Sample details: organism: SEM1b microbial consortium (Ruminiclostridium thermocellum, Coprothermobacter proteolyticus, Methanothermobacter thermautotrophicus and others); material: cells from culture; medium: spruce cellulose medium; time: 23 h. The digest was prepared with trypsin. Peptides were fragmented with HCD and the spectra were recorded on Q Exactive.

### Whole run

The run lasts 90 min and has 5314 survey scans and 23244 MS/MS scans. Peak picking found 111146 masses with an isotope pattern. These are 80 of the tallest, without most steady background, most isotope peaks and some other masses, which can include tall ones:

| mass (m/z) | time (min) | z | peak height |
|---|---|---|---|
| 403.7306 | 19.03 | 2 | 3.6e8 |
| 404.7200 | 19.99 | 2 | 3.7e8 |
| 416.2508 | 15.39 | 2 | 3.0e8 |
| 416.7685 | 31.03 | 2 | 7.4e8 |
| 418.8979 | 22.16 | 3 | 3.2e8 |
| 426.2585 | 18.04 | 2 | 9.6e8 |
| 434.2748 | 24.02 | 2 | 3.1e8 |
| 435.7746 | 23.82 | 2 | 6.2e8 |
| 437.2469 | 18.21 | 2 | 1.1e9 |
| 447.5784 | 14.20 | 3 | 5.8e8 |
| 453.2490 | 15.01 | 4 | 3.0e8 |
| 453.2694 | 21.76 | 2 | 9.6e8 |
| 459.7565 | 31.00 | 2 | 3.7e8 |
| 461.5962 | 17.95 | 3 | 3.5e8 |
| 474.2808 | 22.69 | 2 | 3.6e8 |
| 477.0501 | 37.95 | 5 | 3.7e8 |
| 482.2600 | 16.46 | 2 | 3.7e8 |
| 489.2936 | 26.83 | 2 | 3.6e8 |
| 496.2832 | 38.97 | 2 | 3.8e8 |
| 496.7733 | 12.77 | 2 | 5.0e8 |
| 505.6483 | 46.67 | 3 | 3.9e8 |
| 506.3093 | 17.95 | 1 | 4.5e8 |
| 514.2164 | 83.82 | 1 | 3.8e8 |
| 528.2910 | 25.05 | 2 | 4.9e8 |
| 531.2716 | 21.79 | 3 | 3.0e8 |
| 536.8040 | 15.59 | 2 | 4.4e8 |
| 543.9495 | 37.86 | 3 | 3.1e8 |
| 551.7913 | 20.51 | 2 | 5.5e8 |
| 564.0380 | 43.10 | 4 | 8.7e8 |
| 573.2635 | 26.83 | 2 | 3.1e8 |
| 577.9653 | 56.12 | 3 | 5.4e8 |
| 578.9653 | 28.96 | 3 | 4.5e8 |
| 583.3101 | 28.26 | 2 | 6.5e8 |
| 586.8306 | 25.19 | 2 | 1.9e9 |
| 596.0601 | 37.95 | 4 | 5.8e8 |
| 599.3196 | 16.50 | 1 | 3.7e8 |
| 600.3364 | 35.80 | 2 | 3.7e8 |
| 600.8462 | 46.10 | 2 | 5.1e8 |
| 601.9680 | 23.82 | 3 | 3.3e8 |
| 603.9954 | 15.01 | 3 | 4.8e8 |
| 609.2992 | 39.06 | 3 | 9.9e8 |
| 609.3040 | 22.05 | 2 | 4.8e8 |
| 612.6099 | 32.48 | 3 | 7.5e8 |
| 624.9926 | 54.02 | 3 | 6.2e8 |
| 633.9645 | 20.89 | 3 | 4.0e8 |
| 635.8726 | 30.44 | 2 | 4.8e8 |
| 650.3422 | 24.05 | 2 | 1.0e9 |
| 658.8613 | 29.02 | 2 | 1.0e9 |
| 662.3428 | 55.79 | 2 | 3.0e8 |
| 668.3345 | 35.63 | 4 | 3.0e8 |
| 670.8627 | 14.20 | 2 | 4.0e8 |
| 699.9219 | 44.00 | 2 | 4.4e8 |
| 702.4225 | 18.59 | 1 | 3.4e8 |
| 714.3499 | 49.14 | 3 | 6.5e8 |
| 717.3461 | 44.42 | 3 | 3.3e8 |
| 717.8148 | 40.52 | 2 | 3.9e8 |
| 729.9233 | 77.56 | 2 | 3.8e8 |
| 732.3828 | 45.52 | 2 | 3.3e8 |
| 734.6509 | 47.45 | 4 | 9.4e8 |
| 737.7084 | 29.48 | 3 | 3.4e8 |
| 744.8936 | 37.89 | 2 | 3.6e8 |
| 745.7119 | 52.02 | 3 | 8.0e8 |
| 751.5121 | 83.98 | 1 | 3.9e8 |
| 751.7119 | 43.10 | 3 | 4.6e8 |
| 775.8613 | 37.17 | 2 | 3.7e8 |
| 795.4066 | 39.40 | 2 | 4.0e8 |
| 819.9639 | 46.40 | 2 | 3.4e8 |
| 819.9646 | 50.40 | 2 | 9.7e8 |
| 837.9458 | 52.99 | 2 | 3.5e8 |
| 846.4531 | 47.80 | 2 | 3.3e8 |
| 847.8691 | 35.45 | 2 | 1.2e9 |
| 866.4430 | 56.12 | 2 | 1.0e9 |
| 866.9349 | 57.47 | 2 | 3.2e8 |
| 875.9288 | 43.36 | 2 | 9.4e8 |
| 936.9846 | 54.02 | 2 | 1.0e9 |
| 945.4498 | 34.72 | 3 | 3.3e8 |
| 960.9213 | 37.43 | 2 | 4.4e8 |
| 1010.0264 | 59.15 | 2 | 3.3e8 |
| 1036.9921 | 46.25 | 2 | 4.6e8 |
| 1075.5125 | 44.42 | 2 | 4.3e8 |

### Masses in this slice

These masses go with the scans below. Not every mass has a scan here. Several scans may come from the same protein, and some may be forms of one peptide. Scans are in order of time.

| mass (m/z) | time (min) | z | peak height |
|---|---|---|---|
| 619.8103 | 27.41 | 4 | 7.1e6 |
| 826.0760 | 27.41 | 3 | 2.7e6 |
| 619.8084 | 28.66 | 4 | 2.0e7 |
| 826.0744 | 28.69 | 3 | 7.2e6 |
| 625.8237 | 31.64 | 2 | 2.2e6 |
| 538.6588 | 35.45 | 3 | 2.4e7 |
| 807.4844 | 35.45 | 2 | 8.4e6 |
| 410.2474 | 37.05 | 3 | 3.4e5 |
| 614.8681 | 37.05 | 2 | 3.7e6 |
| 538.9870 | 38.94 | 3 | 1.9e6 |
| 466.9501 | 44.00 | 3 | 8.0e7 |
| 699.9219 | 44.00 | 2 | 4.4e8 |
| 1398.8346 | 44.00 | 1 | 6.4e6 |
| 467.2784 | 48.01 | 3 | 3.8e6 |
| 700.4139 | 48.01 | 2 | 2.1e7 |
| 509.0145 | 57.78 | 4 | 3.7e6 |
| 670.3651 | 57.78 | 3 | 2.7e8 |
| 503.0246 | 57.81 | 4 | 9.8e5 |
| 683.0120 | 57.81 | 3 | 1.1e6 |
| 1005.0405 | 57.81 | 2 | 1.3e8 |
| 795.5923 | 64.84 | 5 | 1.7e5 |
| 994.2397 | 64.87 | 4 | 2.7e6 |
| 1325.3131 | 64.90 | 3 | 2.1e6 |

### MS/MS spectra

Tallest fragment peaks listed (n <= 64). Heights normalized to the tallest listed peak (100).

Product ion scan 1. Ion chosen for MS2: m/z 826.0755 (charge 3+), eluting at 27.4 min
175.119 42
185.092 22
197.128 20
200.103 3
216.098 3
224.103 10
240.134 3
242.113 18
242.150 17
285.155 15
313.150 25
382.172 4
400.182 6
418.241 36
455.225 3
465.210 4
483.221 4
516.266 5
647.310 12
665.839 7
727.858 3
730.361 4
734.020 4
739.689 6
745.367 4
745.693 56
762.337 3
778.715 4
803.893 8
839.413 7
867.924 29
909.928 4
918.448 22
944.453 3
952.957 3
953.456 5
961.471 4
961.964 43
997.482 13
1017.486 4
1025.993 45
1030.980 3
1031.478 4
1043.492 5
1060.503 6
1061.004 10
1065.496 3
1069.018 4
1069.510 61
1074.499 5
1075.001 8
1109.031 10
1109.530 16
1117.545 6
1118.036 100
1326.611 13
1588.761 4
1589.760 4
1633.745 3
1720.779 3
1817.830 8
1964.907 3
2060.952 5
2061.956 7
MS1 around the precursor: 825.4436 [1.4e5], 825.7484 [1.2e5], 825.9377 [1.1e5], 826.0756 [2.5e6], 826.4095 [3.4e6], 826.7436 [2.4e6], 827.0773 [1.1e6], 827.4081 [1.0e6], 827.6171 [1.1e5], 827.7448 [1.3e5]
Peak labels: 175.12 is y1 +R | 418.24 is y3 +KN[Deamidated] | 647.31 is y5 +ND | 762.34 is y6 +D | 516.27 is y8²⁺ +LR | 665.84 is y11²⁺ +AVE | 730.36 is y12²⁺ +E | 803.89 is y13²⁺ +F | 839.41 is y14²⁺ +A | 867.92 is y15²⁺ +G | 961.96 is y17²⁺ +ST | 997.48 is y18²⁺ +A | 1025.99 is y19²⁺ +G | 1069.51 is y20²⁺ +S | 1118.04 is y21²⁺ +P | 745.69 is y21³⁺ | 778.72 is y22³⁺ +V | 242.15 is b3 +AAV | 1588.76 is y13-H2O | 1589.76 is y13-NH3 | 909.93 is y16-NH3²⁺ | 952.96 is y17-H2O²⁺ | 953.46 is y17-NH3²⁺ | 1060.50 is y20-H2O²⁺ | 1061.00 is y20-NH3²⁺ | 1109.03 is y21-H2O²⁺ | 1109.53 is y21-NH3²⁺ | 185.09 is int PS | 197.13 is int VP | 216.10 is int SGA | 224.10 is int PSG-H2O | 242.11 is int PSG | 313.15 is int PSGA | 400.18 is int PSGAS
Sequences that fit:
1. AAVPSGASTGAFEAVELRDNDKN[Deamidated]R, 95%
Protein: Enolase (eno, A3DBQ5, Acetivibrio thermocellus)

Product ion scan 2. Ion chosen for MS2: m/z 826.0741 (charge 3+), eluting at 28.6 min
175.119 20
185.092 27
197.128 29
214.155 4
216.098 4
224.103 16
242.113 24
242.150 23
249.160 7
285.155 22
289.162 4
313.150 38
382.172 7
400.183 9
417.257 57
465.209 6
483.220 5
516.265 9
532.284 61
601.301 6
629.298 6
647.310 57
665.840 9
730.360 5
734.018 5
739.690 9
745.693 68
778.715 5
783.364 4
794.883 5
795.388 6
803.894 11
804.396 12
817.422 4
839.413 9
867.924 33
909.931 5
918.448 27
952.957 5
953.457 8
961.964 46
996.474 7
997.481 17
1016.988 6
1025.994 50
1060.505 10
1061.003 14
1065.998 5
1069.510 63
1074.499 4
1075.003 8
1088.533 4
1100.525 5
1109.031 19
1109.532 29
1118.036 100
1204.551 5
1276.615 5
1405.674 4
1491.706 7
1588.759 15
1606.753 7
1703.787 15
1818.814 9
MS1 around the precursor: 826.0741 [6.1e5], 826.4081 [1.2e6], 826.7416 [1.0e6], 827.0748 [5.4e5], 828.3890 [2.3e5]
Same precursor as scan 1. A modification may sit on another residue here, which would move the fragments between the two sites. Recurring here: that scan's y15²⁺, y17²⁺, y18²⁺, y19²⁺, y20²⁺, y21²⁺, y21³⁺ and y22³⁺.
Peak labels: 175.12 is y1 +R | 289.16 is y2 +N | 417.26 is y3 +K | 532.28 is y4 +D | 647.31 is y5 +N[Deamidated] | 516.27 is y8²⁺ +LRD | 665.84 is y11²⁺ +AVE | 730.36 is y12²⁺ +E | 803.89 is y13²⁺ +F | 839.41 is y14²⁺ +A | 867.92 is y15²⁺ +G | 961.96 is y17²⁺ +ST | 997.48 is y18²⁺ +A | 1025.99 is y19²⁺ +G | 1069.51 is y20²⁺ +S | 1118.04 is y21²⁺ +P | 745.69 is y21³⁺ | 778.72 is y22³⁺ +V | 242.15 is b3 +AAV | 629.30 is y5-H2O | 1588.76 is y13-H2O | 794.88 is y13-H2O²⁺ | 795.39 is y13-NH3²⁺ | 909.93 is y16-NH3²⁺ | 952.96 is y17-H2O²⁺ | 953.46 is y17-NH3²⁺ | 1016.99 is y19-H2O²⁺ | 1060.51 is y20-H2O²⁺ | 1061.00 is y20-NH3²⁺ | 1109.03 is y21-H2O²⁺ | 1109.53 is y21-NH3²⁺ | 214.16 is a3 | 185.09 is int PS | 197.13 is int VP | 216.10 is int SGA | 224.10 is int PSG-H2O | 242.11 is int PSG | 313.15 is int PSGA | 400.18 is int PSGAS | 804.40 is y13²⁺ 13C
Sequences that fit:
1. AAVPSGASTGAFEAVELRDN[Deamidated]DKNR, 90%
2. AAVPSGASTGAFEAVERLDN[Deamidated]DKNR, 5%
Two adjacent residues could be the other way round.
Protein: Enolase (eno, A3DBQ5, Acetivibrio thermocellus)

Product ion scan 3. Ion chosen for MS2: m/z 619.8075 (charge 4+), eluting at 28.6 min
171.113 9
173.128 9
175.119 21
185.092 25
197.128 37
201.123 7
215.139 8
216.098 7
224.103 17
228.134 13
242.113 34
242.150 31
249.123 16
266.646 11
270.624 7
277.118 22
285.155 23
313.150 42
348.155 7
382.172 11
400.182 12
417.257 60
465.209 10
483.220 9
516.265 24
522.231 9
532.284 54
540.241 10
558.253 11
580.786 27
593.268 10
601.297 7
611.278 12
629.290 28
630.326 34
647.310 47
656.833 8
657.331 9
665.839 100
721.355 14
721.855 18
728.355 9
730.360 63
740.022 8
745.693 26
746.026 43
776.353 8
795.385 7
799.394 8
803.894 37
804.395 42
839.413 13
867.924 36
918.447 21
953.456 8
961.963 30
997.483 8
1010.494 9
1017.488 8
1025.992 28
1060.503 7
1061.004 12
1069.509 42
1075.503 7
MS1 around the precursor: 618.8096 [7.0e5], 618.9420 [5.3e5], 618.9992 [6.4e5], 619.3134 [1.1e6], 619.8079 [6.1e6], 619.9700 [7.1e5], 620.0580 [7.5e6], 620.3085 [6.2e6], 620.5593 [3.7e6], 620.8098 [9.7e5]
Same neutral mass as scan 2, at another charge and at about the same time. The peaks in common include that scan's y13²⁺, y14²⁺, y15²⁺, y17²⁺, y18²⁺, y19²⁺, y20²⁺ and y21³⁺.
Peak labels: 175.12 is y1 +R | 417.26 is y3 +KN | 532.28 is y4 +D | 266.65 is y4²⁺ | 647.31 is y5 +N[Deamidated] | 918.45 is y7 +RD | 516.27 is y8²⁺ +L | 580.79 is y9²⁺ +E | 630.33 is y10²⁺ +V | 665.84 is y11²⁺ +A | 730.36 is y12²⁺ +E | 803.89 is y13²⁺ +F | 839.41 is y14²⁺ +A | 867.92 is y15²⁺ +G | 961.96 is y17²⁺ +ST | 997.48 is y18²⁺ +A | 1025.99 is y19²⁺ +G | 1069.51 is y20²⁺ +S | 745.69 is y21³⁺ +P | 242.15 is b3 +AAV | 799.39 is b10 | 656.83 is y11-H2O²⁺ | 657.33 is y11-NH3²⁺ | 721.36 is y12-H2O²⁺ | 795.39 is y13-NH3²⁺ | 953.46 is y17-NH3²⁺ | 1060.50 is y20-H2O²⁺ | 1061.00 is y20-NH3²⁺ | 171.11 is int AV | 185.09 is int PS | 197.13 is int VP | 216.10 is int SGA | 224.10 is int PSG-H2O | 242.11 is int PSG | 249.12 is int FE-CO | 277.12 is int FE | 313.15 is int PSGA | 348.16 is int AFE | 400.18 is int PSGAS | 721.86 is y12-H2O²⁺ 13C | 746.03 is y21³⁺ 13C | 804.40 is y13²⁺ 13C
Sequences that fit:
1. AAVPSGASTGAFEAVELRDN[Deamidated]DKNR, 95%
Protein: Enolase (eno, A3DBQ5, Acetivibrio thermocellus)

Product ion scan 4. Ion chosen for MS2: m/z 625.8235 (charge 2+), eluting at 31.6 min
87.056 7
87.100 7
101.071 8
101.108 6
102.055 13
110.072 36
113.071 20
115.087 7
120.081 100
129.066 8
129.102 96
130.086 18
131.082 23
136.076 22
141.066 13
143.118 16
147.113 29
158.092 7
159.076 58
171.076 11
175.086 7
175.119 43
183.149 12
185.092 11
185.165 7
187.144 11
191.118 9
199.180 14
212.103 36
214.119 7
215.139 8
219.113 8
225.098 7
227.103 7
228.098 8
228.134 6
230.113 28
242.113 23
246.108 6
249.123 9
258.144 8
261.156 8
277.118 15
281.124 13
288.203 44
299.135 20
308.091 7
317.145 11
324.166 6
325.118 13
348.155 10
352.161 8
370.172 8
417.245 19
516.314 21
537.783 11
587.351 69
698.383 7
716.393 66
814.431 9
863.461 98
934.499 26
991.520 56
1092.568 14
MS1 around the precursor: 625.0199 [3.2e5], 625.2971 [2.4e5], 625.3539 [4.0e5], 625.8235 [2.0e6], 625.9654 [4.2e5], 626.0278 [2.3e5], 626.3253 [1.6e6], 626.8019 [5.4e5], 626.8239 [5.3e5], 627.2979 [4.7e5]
Peak labels: 175.12 is y1 +R | 288.20 is y2 +L | 417.25 is y3 +E | 516.31 is y4 +V | 587.35 is y5 +A | 716.39 is y6 +E | 863.46 is y7 +F | 934.50 is y8 +A | 991.52 is y9 +G | 1092.57 is y10 +T | 159.08 is b2 +AS | 317.15 is b4 +TG | 158.09 is y1-NH3 | 698.38 is y6-H2O | 537.78 is y10-H2O²⁺ | 141.07 is b2-H2O | 242.11 is b3-H2O | 299.14 is b4-H2O | 370.17 is b5-H2O | 131.08 is a2 | 101.07 is int GA-CO | 129.07 is int GA | 191.12 is int AF-CO | 212.10 is int TGA-H2O | 219.11 is int AF | 228.10 is int STG-H2O | 230.11 is int TGA | 246.11 is int STG | 249.12 is int FE-CO | 277.12 is int FE | 348.16 is int AFE | 102.06 is Imm-E | 120.08 is Imm-F
Sequences that fit:
1. ASTGAFEAVELR, 99%
Protein: Enolase (eno, A3DBQ5, Acetivibrio thermocellus)

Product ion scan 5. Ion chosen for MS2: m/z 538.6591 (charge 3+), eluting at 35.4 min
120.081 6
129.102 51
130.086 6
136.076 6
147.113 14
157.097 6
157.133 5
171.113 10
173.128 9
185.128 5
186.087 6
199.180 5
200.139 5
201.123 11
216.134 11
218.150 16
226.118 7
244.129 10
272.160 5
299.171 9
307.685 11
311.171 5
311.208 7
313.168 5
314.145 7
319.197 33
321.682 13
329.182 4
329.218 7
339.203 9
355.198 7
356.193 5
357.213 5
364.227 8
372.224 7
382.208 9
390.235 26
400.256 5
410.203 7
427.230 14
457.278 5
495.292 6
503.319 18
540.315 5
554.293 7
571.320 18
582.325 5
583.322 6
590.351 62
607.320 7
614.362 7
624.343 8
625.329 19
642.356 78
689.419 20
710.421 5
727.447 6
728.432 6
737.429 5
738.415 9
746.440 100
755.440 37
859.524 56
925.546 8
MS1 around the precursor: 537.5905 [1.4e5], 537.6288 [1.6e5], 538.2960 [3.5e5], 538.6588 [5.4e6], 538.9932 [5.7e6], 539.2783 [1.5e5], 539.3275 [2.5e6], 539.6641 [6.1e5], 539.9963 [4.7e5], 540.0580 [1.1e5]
Peak labels: 147.11 is y1 +K | 218.15 is y2 +A | 319.20 is y3 +T | 390.24 is y4 +A | 503.32 is y5 +L | 590.35 is y6 +S | 689.42 is y7 +V | 746.44 is y8 +G | 859.52 is y9 +L | 216.13 is b2 +SK | 329.22 is b3 +L | 457.28 is b5 +GA | 571.32 is b6 +N | 642.36 is b7 +A | 321.68 is b7²⁺ | 755.44 is b8 +I | 925.55 is b10 +LG | 129.10 is y1-H2O | 130.09 is y1-NH3 | 200.14 is y2-H2O | 201.12 is y2-NH3 | 372.22 is y4-H2O | 728.43 is y8-H2O | 311.21 is b3-H2O | 554.29 is b6-NH3 | 624.34 is b7-H2O | 625.33 is b7-NH3 | 313.17 is b7-NH3²⁺ | 737.43 is b8-H2O | 738.42 is b8-NH3 | 614.36 is a7 | 727.45 is a8 | 157.10 is int GV | 157.13 is int AI-CO | 171.11 is int LG | 185.13 is int AI | 186.09 is int AN | 226.12 is int GVS-H2O | 244.13 is int GVS | 272.16 is int SLA | 299.17 is int NAI | 314.15 is int GANA | 356.19 is int LGAN | 357.21 is int LGVS
Sequences that fit:
1. SKLGANAILGVSLATAK, 99%
Protein: Enolase (eno, A3DBQ5, Acetivibrio thermocellus)

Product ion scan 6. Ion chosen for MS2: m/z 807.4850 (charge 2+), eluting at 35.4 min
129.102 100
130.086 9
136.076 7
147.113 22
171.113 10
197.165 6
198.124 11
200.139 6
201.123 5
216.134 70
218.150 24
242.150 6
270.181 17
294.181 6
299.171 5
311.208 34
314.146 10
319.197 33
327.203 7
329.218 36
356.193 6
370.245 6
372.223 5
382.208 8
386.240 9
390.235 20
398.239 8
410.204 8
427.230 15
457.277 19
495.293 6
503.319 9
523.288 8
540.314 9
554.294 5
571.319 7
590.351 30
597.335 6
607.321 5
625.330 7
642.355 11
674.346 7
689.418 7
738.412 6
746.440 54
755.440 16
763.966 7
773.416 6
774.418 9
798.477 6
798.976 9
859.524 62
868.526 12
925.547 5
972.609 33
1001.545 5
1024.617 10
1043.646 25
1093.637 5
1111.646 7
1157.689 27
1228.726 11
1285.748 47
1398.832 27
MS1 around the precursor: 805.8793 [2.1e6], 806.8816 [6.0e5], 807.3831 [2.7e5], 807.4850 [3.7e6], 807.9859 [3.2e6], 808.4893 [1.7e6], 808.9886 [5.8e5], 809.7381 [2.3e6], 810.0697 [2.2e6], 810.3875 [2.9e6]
The same neutral mass as scan 5, at another charge and at about the same time. The peaks in common include that scan's y2, y3, y4, y5, y6, y7, y8 and y9.
Peak labels: 147.11 is y1 +K | 218.15 is y2 +A | 319.20 is y3 +T | 390.24 is y4 +A | 503.32 is y5 +L | 590.35 is y6 +S | 689.42 is y7 +V | 746.44 is y8 +G | 859.52 is y9 +L | 972.61 is y10 +I | 1043.65 is y11 +A | 1157.69 is y12 +N | 1228.73 is y13 +A | 1285.75 is y14 +G | 1398.83 is y15 +L | 763.97 is y16²⁺ +K | 216.13 is b2 +SK | 329.22 is b3 +L | 386.24 is b4 +G | 457.28 is b5 +A | 571.32 is b6 +N | 642.36 is b7 +A | 755.44 is b8 +I | 868.53 is b9 +L | 925.55 is b10 +G | 1024.62 is b11 +V | 1111.65 is b12 +S | 129.10 is y1-H2O | 130.09 is y1-NH3 | 200.14 is y2-H2O | 201.12 is y2-NH3 | 372.22 is y4-H2O | 198.12 is b2-H2O | 311.21 is b3-H2O | 554.29 is b6-NH3 | 625.33 is b7-NH3 | 738.41 is b8-NH3 | 1093.64 is b12-H2O | 798.48 is parent-H2O²⁺ | 798.98 is parent-NH3²⁺ | 171.11 is int LG | 242.15 is int LGA | 270.18 is int LGV | 299.17 is int NAI | 314.15 is int GANA | 356.19 is int LGAN | 370.25 is int KLGA
Sequences that fit:
1. SKLGANAILGVSLATAK, 99%
Protein: Enolase (eno, A3DBQ5, Acetivibrio thermocellus)

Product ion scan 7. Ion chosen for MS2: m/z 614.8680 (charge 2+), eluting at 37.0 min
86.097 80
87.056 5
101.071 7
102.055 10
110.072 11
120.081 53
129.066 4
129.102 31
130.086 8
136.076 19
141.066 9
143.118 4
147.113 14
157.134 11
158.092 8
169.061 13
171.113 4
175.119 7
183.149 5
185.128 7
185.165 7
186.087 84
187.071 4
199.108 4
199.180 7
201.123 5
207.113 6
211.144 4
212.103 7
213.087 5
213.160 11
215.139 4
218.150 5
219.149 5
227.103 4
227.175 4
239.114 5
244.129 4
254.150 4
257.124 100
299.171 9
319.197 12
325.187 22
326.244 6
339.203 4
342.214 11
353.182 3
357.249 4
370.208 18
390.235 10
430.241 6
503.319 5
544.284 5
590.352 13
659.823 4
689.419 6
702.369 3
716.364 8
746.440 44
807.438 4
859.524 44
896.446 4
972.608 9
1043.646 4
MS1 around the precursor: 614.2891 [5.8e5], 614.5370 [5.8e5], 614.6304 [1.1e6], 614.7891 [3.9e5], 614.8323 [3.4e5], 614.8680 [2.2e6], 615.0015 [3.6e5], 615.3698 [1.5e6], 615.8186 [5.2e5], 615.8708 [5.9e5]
Compared with scan 6, this peptide measures about 385.23 Da lighter. Recurring here: that scan's y4, y5, y6, y7, y8, y9, y10 and y11. Shifted by that mass: scan 6's b6 to 186.09 (b2 here), b7 to 257.12 (b3 here), b8 to 370.21 (b4 here).
Peak labels: 147.11 is y1 +K | 218.15 is y2 +A | 319.20 is y3 +T | 390.24 is y4 +A | 503.32 is y5 +L | 590.35 is y6 +S | 689.42 is y7 +V | 746.44 is y8 +G | 859.52 is y9 +L | 972.61 is y10 +I | 1043.65 is y11 +A | 186.09 is b2 +AN | 257.12 is b3 +A | 370.21 is b4 +I | 129.10 is y1-H2O | 130.09 is y1-NH3 | 201.12 is y2-NH3 | 169.06 is b2-NH3 | 239.11 is b3-H2O | 353.18 is b4-NH3 | 158.09 is a2 | 342.21 is a4 | 143.12 is int LG-CO | 157.13 is int AI-CO | 171.11 is int LG | 185.13 is int AI | 199.18 is int IL-CO | 227.18 is int IL | 244.13 is int GVS | 299.17 is int NAI | 86.10 is Imm-L/I | 87.06 is Imm-N
Sequences that fit:
1. ANAILGVSLATAK, 99%
Protein: Enolase (eno, A3DBQ5, Acetivibrio thermocellus)

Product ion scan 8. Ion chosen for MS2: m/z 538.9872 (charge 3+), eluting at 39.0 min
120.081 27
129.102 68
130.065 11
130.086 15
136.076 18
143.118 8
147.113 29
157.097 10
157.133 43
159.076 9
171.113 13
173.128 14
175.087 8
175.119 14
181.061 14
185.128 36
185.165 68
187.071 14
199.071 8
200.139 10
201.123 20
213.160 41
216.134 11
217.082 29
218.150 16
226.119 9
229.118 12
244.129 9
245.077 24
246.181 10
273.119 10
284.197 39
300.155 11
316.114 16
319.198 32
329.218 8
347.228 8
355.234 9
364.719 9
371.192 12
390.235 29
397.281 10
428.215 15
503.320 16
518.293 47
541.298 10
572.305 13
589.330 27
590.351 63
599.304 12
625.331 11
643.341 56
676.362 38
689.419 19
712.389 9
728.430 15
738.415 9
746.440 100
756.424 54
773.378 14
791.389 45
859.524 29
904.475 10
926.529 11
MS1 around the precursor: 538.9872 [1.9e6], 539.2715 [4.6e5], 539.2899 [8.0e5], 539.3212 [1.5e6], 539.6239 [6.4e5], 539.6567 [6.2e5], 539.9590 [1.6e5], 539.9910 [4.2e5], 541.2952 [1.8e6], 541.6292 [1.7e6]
Against scan 5, this peptide measures about 0.98 Da heavier. Recurring here: scan 5's y2, y3, y4, y5, y6, y7, y8 and y9. Shifted by that mass: that scan's b6 to 572.31, b7 to 643.34, b8 to 756.42, b10 to 926.53.
Peak labels: 147.11 is y1 +K | 218.15 is y2 +A | 319.20 is y3 +T | 390.24 is y4 +A | 503.32 is y5 +L | 590.35 is y6 +S | 689.42 is y7 +V | 746.44 is y8 +G | 859.52 is y9 +L | 216.13 is b2 +SK | 329.22 is b3 +L | 572.31 is b6 +GAN[Deamidated] | 643.34 is b7 +A | 756.42 is b8 +I | 926.53 is b10 +LG | 129.10 is y1-H2O | 130.09 is y1-NH3 | 200.14 is y2-H2O | 201.12 is y2-NH3 | 728.43 is y8-H2O | 364.72 is y8-H2O²⁺ | 625.33 is b7-H2O | 738.42 is b8-H2O | 226.12 is int GVS-H2O | 244.13 is int GVS | 284.20 is int ILG | 300.16 is int N[Deamidated]AI | 355.23 is int AILG | 371.19 is int AN[Deamidated]AI
Sequences that fit:
1. SKLGAN[Deamidated]AILGVSLATAK, 95%
Protein: Enolase (eno, A3DBQ5, Acetivibrio thermocellus)

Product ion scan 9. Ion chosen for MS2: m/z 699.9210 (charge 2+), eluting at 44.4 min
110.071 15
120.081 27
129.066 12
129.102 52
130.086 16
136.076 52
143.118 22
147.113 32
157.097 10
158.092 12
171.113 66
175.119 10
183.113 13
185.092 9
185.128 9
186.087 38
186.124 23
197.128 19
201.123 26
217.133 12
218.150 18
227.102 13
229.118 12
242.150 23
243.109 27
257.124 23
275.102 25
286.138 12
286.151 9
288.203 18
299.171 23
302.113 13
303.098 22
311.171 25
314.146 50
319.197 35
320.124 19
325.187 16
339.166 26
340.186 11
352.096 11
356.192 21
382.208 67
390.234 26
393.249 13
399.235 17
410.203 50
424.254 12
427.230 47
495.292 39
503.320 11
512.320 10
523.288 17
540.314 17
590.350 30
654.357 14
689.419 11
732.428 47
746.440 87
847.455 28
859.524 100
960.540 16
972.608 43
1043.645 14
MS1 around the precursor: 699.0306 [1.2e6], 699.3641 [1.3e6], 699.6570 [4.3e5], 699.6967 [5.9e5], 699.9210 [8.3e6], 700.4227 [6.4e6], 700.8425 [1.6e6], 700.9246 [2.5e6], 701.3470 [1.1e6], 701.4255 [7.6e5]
Compared with scan 7, this peptide measures about 170.11 Da heavier. Shared peaks include that scan's y4, y5, y6, y7, y8, y9, y10 and y11. Shifted by that mass: scan 7's b2 to 356.19 (b4 here), b3 to 427.23 (b5 here), b4 to 540.31 (b6 here).
Peak labels: 147.11 is y1 +K | 218.15 is y2 +A | 319.20 is y3 +T | 390.23 is y4 +A | 503.32 is y5 +L | 590.35 is y6 +S | 689.42 is y7 +V | 746.44 is y8 +G | 859.52 is y9 +L | 972.61 is y10 +I | 1043.65 is y11 +A | 171.11 is b2 +LG | 242.15 is b3 +A | 356.19 is b4 +N | 427.23 is b5 +A | 540.31 is b6 +I | 129.10 is y1-H2O | 130.09 is y1-NH3 | 201.12 is y2-NH3 | 339.17 is b4-NH3 | 410.20 is b5-NH3 | 523.29 is b6-NH3 | 143.12 is a2 | 399.24 is a5 | 512.32 is a6 | 129.07 is int GA | 157.10 is int GV | 158.09 is int AN-CO | 185.13 is int AI | 186.09 is int AN | 243.11 is int GAN | 257.12 is int ANA | 299.17 is int NAI | 314.15 is int GANA
Sequences that fit:
1. LGANAILGVSLATAK, 99%
Protein: Enolase (eno, A3DBQ5, Acetivibrio thermocellus)

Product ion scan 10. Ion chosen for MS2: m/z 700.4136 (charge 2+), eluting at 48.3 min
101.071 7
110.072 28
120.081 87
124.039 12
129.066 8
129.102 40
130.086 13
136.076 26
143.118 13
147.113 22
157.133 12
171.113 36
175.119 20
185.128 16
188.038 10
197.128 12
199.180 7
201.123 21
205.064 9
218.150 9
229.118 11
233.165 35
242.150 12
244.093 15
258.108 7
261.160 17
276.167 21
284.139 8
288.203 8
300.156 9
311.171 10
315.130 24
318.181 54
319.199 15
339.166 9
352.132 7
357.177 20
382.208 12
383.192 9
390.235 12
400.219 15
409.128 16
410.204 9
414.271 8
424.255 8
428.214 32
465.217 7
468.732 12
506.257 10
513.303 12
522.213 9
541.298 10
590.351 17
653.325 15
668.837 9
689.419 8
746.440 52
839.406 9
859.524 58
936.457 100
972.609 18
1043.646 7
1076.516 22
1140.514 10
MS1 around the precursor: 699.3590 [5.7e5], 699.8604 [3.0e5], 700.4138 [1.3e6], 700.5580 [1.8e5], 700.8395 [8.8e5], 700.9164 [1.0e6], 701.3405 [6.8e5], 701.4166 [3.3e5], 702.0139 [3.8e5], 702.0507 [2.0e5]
Relative to scan 9, this peptide measures about 0.99 Da heavier. Recurring here: that scan's y3, y4, y6, y7, y8, y9, y10 and y11. Moved by the same mass: that scan's b4 to 357.18, b5 to 428.21, b6 to 541.30.
Peak labels: 147.11 is y1 +K | 218.15 is y2 +A | 319.20 is y3 +T | 390.24 is y4 +A | 590.35 is y6 +SL | 689.42 is y7 +V | 746.44 is y8 +G | 859.52 is y9 +L | 972.61 is y10 +I | 1043.65 is y11 +A | 171.11 is b2 +LG | 242.15 is b3 +A | 357.18 is b4 +N[Deamidated] | 428.21 is b5 +A | 541.30 is b6 +I | 129.10 is y1-H2O | 130.09 is y1-NH3 | 201.12 is y2-NH3 | 339.17 is b4-H2O | 410.20 is b5-H2O | 143.12 is a2 | 400.22 is a5 | 513.30 is a6 | 244.09 is int GAN[Deamidated] | 258.11 is int AN[Deamidated]A | 300.16 is int N[Deamidated]AI | 315.13 is int GAN[Deamidated]A
Sequences that fit:
1. LGAN[Deamidated]AILGVSLATAK, 99%
Protein: Enolase (eno, A3DBQ5, Acetivibrio thermocellus)

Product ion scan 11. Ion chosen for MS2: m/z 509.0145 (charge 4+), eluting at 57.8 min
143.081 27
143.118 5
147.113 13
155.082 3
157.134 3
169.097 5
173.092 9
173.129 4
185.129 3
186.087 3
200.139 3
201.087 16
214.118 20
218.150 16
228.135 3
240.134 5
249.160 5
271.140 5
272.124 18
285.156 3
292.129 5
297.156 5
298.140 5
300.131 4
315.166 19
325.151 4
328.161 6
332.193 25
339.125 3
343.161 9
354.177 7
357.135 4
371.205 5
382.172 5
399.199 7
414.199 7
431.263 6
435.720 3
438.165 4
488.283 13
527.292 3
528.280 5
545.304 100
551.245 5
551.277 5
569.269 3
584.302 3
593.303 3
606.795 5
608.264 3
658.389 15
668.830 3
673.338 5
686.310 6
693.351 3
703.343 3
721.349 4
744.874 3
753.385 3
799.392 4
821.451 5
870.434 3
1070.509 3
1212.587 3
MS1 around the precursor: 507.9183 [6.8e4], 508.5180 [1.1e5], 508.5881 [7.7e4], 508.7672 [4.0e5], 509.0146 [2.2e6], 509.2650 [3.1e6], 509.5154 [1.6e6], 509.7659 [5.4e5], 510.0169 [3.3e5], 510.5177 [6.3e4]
Peak labels: -
Sequences that fit: unknown

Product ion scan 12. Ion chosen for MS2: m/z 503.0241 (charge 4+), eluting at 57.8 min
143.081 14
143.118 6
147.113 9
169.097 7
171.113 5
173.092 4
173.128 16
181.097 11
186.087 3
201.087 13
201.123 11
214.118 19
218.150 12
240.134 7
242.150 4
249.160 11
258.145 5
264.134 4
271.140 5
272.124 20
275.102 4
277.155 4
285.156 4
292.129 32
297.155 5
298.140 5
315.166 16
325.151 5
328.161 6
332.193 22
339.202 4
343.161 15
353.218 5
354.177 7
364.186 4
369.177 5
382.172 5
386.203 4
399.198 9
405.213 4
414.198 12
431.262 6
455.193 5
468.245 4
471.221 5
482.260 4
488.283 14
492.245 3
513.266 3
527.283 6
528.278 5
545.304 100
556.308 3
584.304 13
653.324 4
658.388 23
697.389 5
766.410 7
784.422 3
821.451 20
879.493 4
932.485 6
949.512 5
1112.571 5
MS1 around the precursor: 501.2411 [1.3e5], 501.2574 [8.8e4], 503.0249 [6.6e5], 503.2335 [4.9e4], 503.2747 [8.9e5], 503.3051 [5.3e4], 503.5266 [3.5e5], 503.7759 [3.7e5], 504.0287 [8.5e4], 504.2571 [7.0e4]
Peak labels: 147.11 is y1 +K | 218.15 is y2 +A | 332.19 is y3 +N | 431.26 is y4 +V | 488.28 is y5 +G | 545.30 is y6 +G | 658.39 is y7 +I | 821.45 is y8 +Y | 949.51 is y9 +Q | 1112.57 is y10 +Y | 143.08 is b2 +AA | 214.12 is b3 +A | 343.16 is b4 +E | 414.20 is b5 +A | 527.28 is b6 +L | 584.30 is b7 +G | 697.39 is b8 +L | 784.42 is b9 +S | 201.12 is y2-NH3 | 315.17 is y3-NH3 | 528.28 is y6-NH3 | 932.49 is y9-NH3 | 325.15 is b4-H2O | 766.41 is b9-H2O | 879.49 is b10-H2O | 386.20 is a5 | 556.31 is a7 | 143.12 is int LG-CO | 171.11 is int LG | 173.09 is int AE-CO | 186.09 is int NA | 201.09 is int AE | 240.13 is int GLS-H2O | 242.15 is int ALG | 249.16 is int LY-CO | 258.15 is int GLS | 264.13 is int YQ-CO | 271.14 is int GVN | 272.12 is int AAE | 277.16 is int LY | 285.16 is int VNA | 292.13 is int YQ | 328.16 is int GGVN | 364.19 is int SLY | 405.21 is int LYQ | 455.19 is int YQY | 492.25 is int SLYQ
Sequences that fit:
1. AAAEALGLSLYQYIGGVNAK, 99%
Protein: Enolase (eno, A3DBQ5, Acetivibrio thermocellus)

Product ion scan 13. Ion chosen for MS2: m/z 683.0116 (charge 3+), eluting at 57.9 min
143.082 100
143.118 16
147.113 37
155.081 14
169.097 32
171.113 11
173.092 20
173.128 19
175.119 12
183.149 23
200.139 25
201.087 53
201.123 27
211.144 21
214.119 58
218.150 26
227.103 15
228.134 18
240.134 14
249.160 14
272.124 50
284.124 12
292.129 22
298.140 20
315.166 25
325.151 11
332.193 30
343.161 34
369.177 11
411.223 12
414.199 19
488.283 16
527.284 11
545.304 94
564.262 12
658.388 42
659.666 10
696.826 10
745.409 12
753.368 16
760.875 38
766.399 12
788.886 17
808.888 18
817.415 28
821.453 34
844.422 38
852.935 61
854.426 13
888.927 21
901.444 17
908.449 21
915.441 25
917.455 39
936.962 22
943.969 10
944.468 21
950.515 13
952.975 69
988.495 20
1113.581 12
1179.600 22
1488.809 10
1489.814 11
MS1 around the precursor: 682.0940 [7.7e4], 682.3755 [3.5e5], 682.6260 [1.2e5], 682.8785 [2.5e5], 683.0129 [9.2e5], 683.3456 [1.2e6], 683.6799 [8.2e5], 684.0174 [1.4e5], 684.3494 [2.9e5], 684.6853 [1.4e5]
Peak labels: -
Sequences that fit: not identified

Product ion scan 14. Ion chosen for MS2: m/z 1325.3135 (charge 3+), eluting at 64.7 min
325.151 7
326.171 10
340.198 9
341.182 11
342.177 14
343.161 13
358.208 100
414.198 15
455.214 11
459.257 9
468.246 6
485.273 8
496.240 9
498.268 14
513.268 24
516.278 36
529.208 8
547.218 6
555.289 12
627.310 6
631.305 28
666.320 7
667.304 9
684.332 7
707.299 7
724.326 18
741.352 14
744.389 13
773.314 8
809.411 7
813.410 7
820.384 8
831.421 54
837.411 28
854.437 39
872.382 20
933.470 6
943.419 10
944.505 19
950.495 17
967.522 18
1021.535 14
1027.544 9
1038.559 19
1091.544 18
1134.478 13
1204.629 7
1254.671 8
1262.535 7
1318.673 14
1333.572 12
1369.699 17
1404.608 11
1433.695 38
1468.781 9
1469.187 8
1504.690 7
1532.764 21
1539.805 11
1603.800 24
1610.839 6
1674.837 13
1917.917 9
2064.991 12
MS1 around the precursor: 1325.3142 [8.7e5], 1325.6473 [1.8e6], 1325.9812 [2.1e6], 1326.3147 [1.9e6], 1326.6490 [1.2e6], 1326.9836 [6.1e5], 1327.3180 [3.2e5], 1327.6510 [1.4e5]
Peak labels: 358.21 is y3 +PNK | 459.26 is y4 +T | 516.28 is y5 +G | 631.31 is y6 +D | 744.39 is y7 +L | 831.42 is y8 +S | 944.51 is y9 +I | 1091.54 is y10 +M[Oxidation] | 1204.63 is y11 +L | 1318.67 is y12 +N | 1433.70 is y13 +D | 1532.76 is y14 +V | 1603.80 is y15 +A | 1674.84 is y16 +A | 1917.92 is y18 +DQ | 2064.99 is y19 +F | 414.20 is b4 | 513.27 is b5 +V | 627.31 is b6 +N | 741.35 is b7 +N | 854.44 is b8 +I | 967.52 is b9 +I | 1038.56 is b10 +A | 340.20 is y3-H2O | 341.18 is y3-NH3 | 498.27 is y5-H2O | 813.41 is y8-H2O | 1027.54 is y10-CH4SO | 1254.67 is y12-CH4SO | 1369.70 is y13-CH4SO | 1539.81 is y15-CH4SO | 1610.84 is y16-CH4SO | 496.24 is b5-NH3 | 724.33 is b7-NH3 | 837.41 is b8-NH3 | 950.50 is b9-NH3 | 1021.54 is b10-NH3 | 485.27 is a5 | 325.15 is int VEN-H2O | 326.17 is int PEV | 342.18 is int NNI | 343.16 is int VEN | 455.21 is int PEVE
Sequences that fit:
1. AVENVNNIIAPEVEGM[Oxidation]NVFDQAAVDNLM[Oxidation]ISLDGTPNK, 99%
Protein: Enolase (eno, A3DBQ5, Acetivibrio thermocellus)

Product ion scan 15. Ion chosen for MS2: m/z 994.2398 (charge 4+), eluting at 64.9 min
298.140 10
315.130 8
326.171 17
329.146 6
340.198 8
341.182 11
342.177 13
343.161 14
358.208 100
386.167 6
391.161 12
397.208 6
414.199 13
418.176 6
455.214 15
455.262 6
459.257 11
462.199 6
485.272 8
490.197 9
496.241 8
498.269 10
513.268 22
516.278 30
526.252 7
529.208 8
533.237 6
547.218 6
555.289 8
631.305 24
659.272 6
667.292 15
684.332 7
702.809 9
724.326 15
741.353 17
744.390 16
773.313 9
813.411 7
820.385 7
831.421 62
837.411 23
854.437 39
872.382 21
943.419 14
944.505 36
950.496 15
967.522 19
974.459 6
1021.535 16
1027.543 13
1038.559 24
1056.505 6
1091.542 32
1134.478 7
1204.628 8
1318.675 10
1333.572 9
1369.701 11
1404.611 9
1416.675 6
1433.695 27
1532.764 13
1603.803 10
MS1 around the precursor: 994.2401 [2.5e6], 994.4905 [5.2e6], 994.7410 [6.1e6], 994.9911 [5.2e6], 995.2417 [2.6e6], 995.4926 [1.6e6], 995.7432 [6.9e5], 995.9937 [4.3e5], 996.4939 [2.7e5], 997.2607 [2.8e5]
The same neutral mass as scan 14, in a different charge state and at about the same time. Recurring here: scan 14's y8, y9, y10, y11, y12, y13, y14 and y15.
Peak labels: 358.21 is y3 +PNK | 459.26 is y4 +T | 516.28 is y5 +G | 631.31 is y6 +D | 744.39 is y7 +L | 831.42 is y8 +S | 944.51 is y9 +I | 1091.54 is y10 +M[Oxidation] | 1204.63 is y11 +L | 1318.68 is y12 +N | 1433.70 is y13 +D | 1532.76 is y14 +V | 1603.80 is y15 +A | 414.20 is b4 | 513.27 is b5 +V | 741.35 is b7 +NN | 854.44 is b8 +I | 967.52 is b9 +I | 1038.56 is b10 +A | 340.20 is y3-H2O | 341.18 is y3-NH3 | 498.27 is y5-H2O | 813.41 is y8-H2O | 1027.54 is y10-CH4SO | 1369.70 is y13-CH4SO | 1416.68 is y13-NH3 | 496.24 is b5-NH3 | 724.33 is b7-NH3 | 837.41 is b8-NH3 | 950.50 is b9-NH3 | 1021.54 is b10-NH3 | 485.27 is a5 | 298.14 is int APE | 315.13 is int DQA | 326.17 is int PEV | 329.15 is int VDN | 342.18 is int NNI | 343.16 is int VEN | 386.17 is int DQAA | 391.16 is int FDQ | 397.21 is int APEV | 418.18 is int GM[Oxidation]NV | 455.21 is int PEVE | 455.26 is int NNII | 462.20 is int FDQA | 490.20 is int DNLM[Oxidation] | 659.27 is int PEVEGM[Oxidation]
Sequences that fit:
1. AVENVNNIIAPEVEGM[Oxidation]NVFDQAAVDNLM[Oxidation]ISLDGTPNK, 99%
Protein: Enolase (eno, A3DBQ5, Acetivibrio thermocellus)

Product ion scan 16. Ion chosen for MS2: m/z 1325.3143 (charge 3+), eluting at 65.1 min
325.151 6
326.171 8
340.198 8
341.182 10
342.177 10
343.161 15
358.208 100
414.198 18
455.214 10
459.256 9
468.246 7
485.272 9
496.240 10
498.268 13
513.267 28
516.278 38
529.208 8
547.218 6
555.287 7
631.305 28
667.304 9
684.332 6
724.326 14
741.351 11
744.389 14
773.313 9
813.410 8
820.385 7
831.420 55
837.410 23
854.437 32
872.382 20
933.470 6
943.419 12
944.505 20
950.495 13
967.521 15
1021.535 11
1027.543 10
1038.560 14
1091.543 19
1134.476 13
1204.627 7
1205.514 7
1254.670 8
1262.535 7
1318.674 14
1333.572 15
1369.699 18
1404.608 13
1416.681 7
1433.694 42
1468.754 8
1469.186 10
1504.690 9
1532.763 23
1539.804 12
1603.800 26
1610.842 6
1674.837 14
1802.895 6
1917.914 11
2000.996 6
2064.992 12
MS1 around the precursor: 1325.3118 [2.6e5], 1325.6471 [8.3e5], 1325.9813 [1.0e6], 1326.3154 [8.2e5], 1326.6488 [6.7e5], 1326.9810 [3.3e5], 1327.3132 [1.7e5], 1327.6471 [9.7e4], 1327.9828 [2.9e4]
Same precursor as scan 14 and at about the same time. Shared peaks include scan 14's y11, y12, y13, y14, y15, y16, y18 and y19.
Peak labels: 358.21 is y3 +PNK | 459.26 is y4 +T | 516.28 is y5 +G | 631.31 is y6 +D | 744.39 is y7 +L | 831.42 is y8 +S | 944.51 is y9 +I | 1091.54 is y10 +M[Oxidation] | 1204.63 is y11 +L | 1318.67 is y12 +N | 1433.69 is y13 +D | 1532.76 is y14 +V | 1603.80 is y15 +A | 1674.84 is y16 +A | 1802.90 is y17 +Q | 1917.91 is y18 +D | 2064.99 is y19 +F | 414.20 is b4 | 513.27 is b5 +V | 741.35 is b7 +NN | 854.44 is b8 +I | 967.52 is b9 +I | 1038.56 is b10 +A | 340.20 is y3-H2O | 341.18 is y3-NH3 | 498.27 is y5-H2O | 813.41 is y8-H2O | 1027.54 is y10-CH4SO | 1254.67 is y12-CH4SO | 1369.70 is y13-CH4SO | 1539.80 is y15-CH4SO | 1610.84 is y16-CH4SO | 2001.00 is y19-CH4SO | 496.24 is b5-NH3 | 724.33 is b7-NH3 | 837.41 is b8-NH3 | 950.50 is b9-NH3 | 1021.54 is b10-NH3 | 485.27 is a5 | 325.15 is int VEN-H2O | 326.17 is int PEV | 342.18 is int NNI | 343.16 is int VEN | 455.21 is int PEVE
Sequences that fit:
1. AVENVNNIIAPEVEGM[Oxidation]NVFDQAAVDNLM[Oxidation]ISLDGTPNK, 99%
Protein: Enolase (eno, A3DBQ5, Acetivibrio thermocellus)

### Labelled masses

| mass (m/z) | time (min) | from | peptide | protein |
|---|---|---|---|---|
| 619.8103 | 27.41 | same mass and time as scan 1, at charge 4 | AAVPSGASTGAFEAVELRDNDKN[Deamidated]R | eno |
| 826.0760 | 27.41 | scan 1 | AAVPSGASTGAFEAVELRDNDKN[Deamidated]R | eno |
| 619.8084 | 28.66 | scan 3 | AAVPSGASTGAFEAVELRDN[Deamidated]DKNR | eno |
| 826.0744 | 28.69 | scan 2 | AAVPSGASTGAFEAVELRDN[Deamidated]DKNR | eno |
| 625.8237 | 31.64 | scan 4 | ASTGAFEAVELR | eno |
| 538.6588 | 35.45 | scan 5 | SKLGANAILGVSLATAK | eno |
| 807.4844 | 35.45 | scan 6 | SKLGANAILGVSLATAK | eno |
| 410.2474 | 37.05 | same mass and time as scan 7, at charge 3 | ANAILGVSLATAK | eno |
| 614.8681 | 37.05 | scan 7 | ANAILGVSLATAK | eno |
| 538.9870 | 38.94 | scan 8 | SKLGAN[Deamidated]AILGVSLATAK | eno |
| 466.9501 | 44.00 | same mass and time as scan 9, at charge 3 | LGANAILGVSLATAK | eno |
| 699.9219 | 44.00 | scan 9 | LGANAILGVSLATAK | eno |
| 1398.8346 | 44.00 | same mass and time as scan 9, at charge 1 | LGANAILGVSLATAK | eno |
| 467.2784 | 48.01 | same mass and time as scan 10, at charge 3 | LGAN[Deamidated]AILGVSLATAK | eno |
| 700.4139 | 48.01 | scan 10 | LGAN[Deamidated]AILGVSLATAK | eno |
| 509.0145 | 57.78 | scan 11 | unlabelled | - |
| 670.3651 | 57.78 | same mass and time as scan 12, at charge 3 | AAAEALGLSLYQYIGGVNAK | eno |
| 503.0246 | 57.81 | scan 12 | AAAEALGLSLYQYIGGVNAK | eno |
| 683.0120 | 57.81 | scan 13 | unlabelled | - |
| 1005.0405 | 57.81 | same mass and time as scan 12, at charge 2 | AAAEALGLSLYQYIGGVNAK | eno |
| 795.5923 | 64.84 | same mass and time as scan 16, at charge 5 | AVENVNNIIAPEVEGM[Oxidation]NVFDQAAVDNLM[Oxidation]ISLDGTPNK | eno |
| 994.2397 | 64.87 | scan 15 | AVENVNNIIAPEVEGM[Oxidation]NVFDQAAVDNLM[Oxidation]ISLDGTPNK | eno |
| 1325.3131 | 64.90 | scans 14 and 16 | AVENVNNIIAPEVEGM[Oxidation]NVFDQAAVDNLM[Oxidation]ISLDGTPNK | eno |

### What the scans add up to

- Scans 1, 2, 3, 4, 5, 6, 7, 8, 9, 10, 12, 14, 15 and 16: 7 peptides of Enolase (eno, A3DBQ5, Acetivibrio thermocellus). These scans cover residues 38-61 and 70-143 of its 433 residues.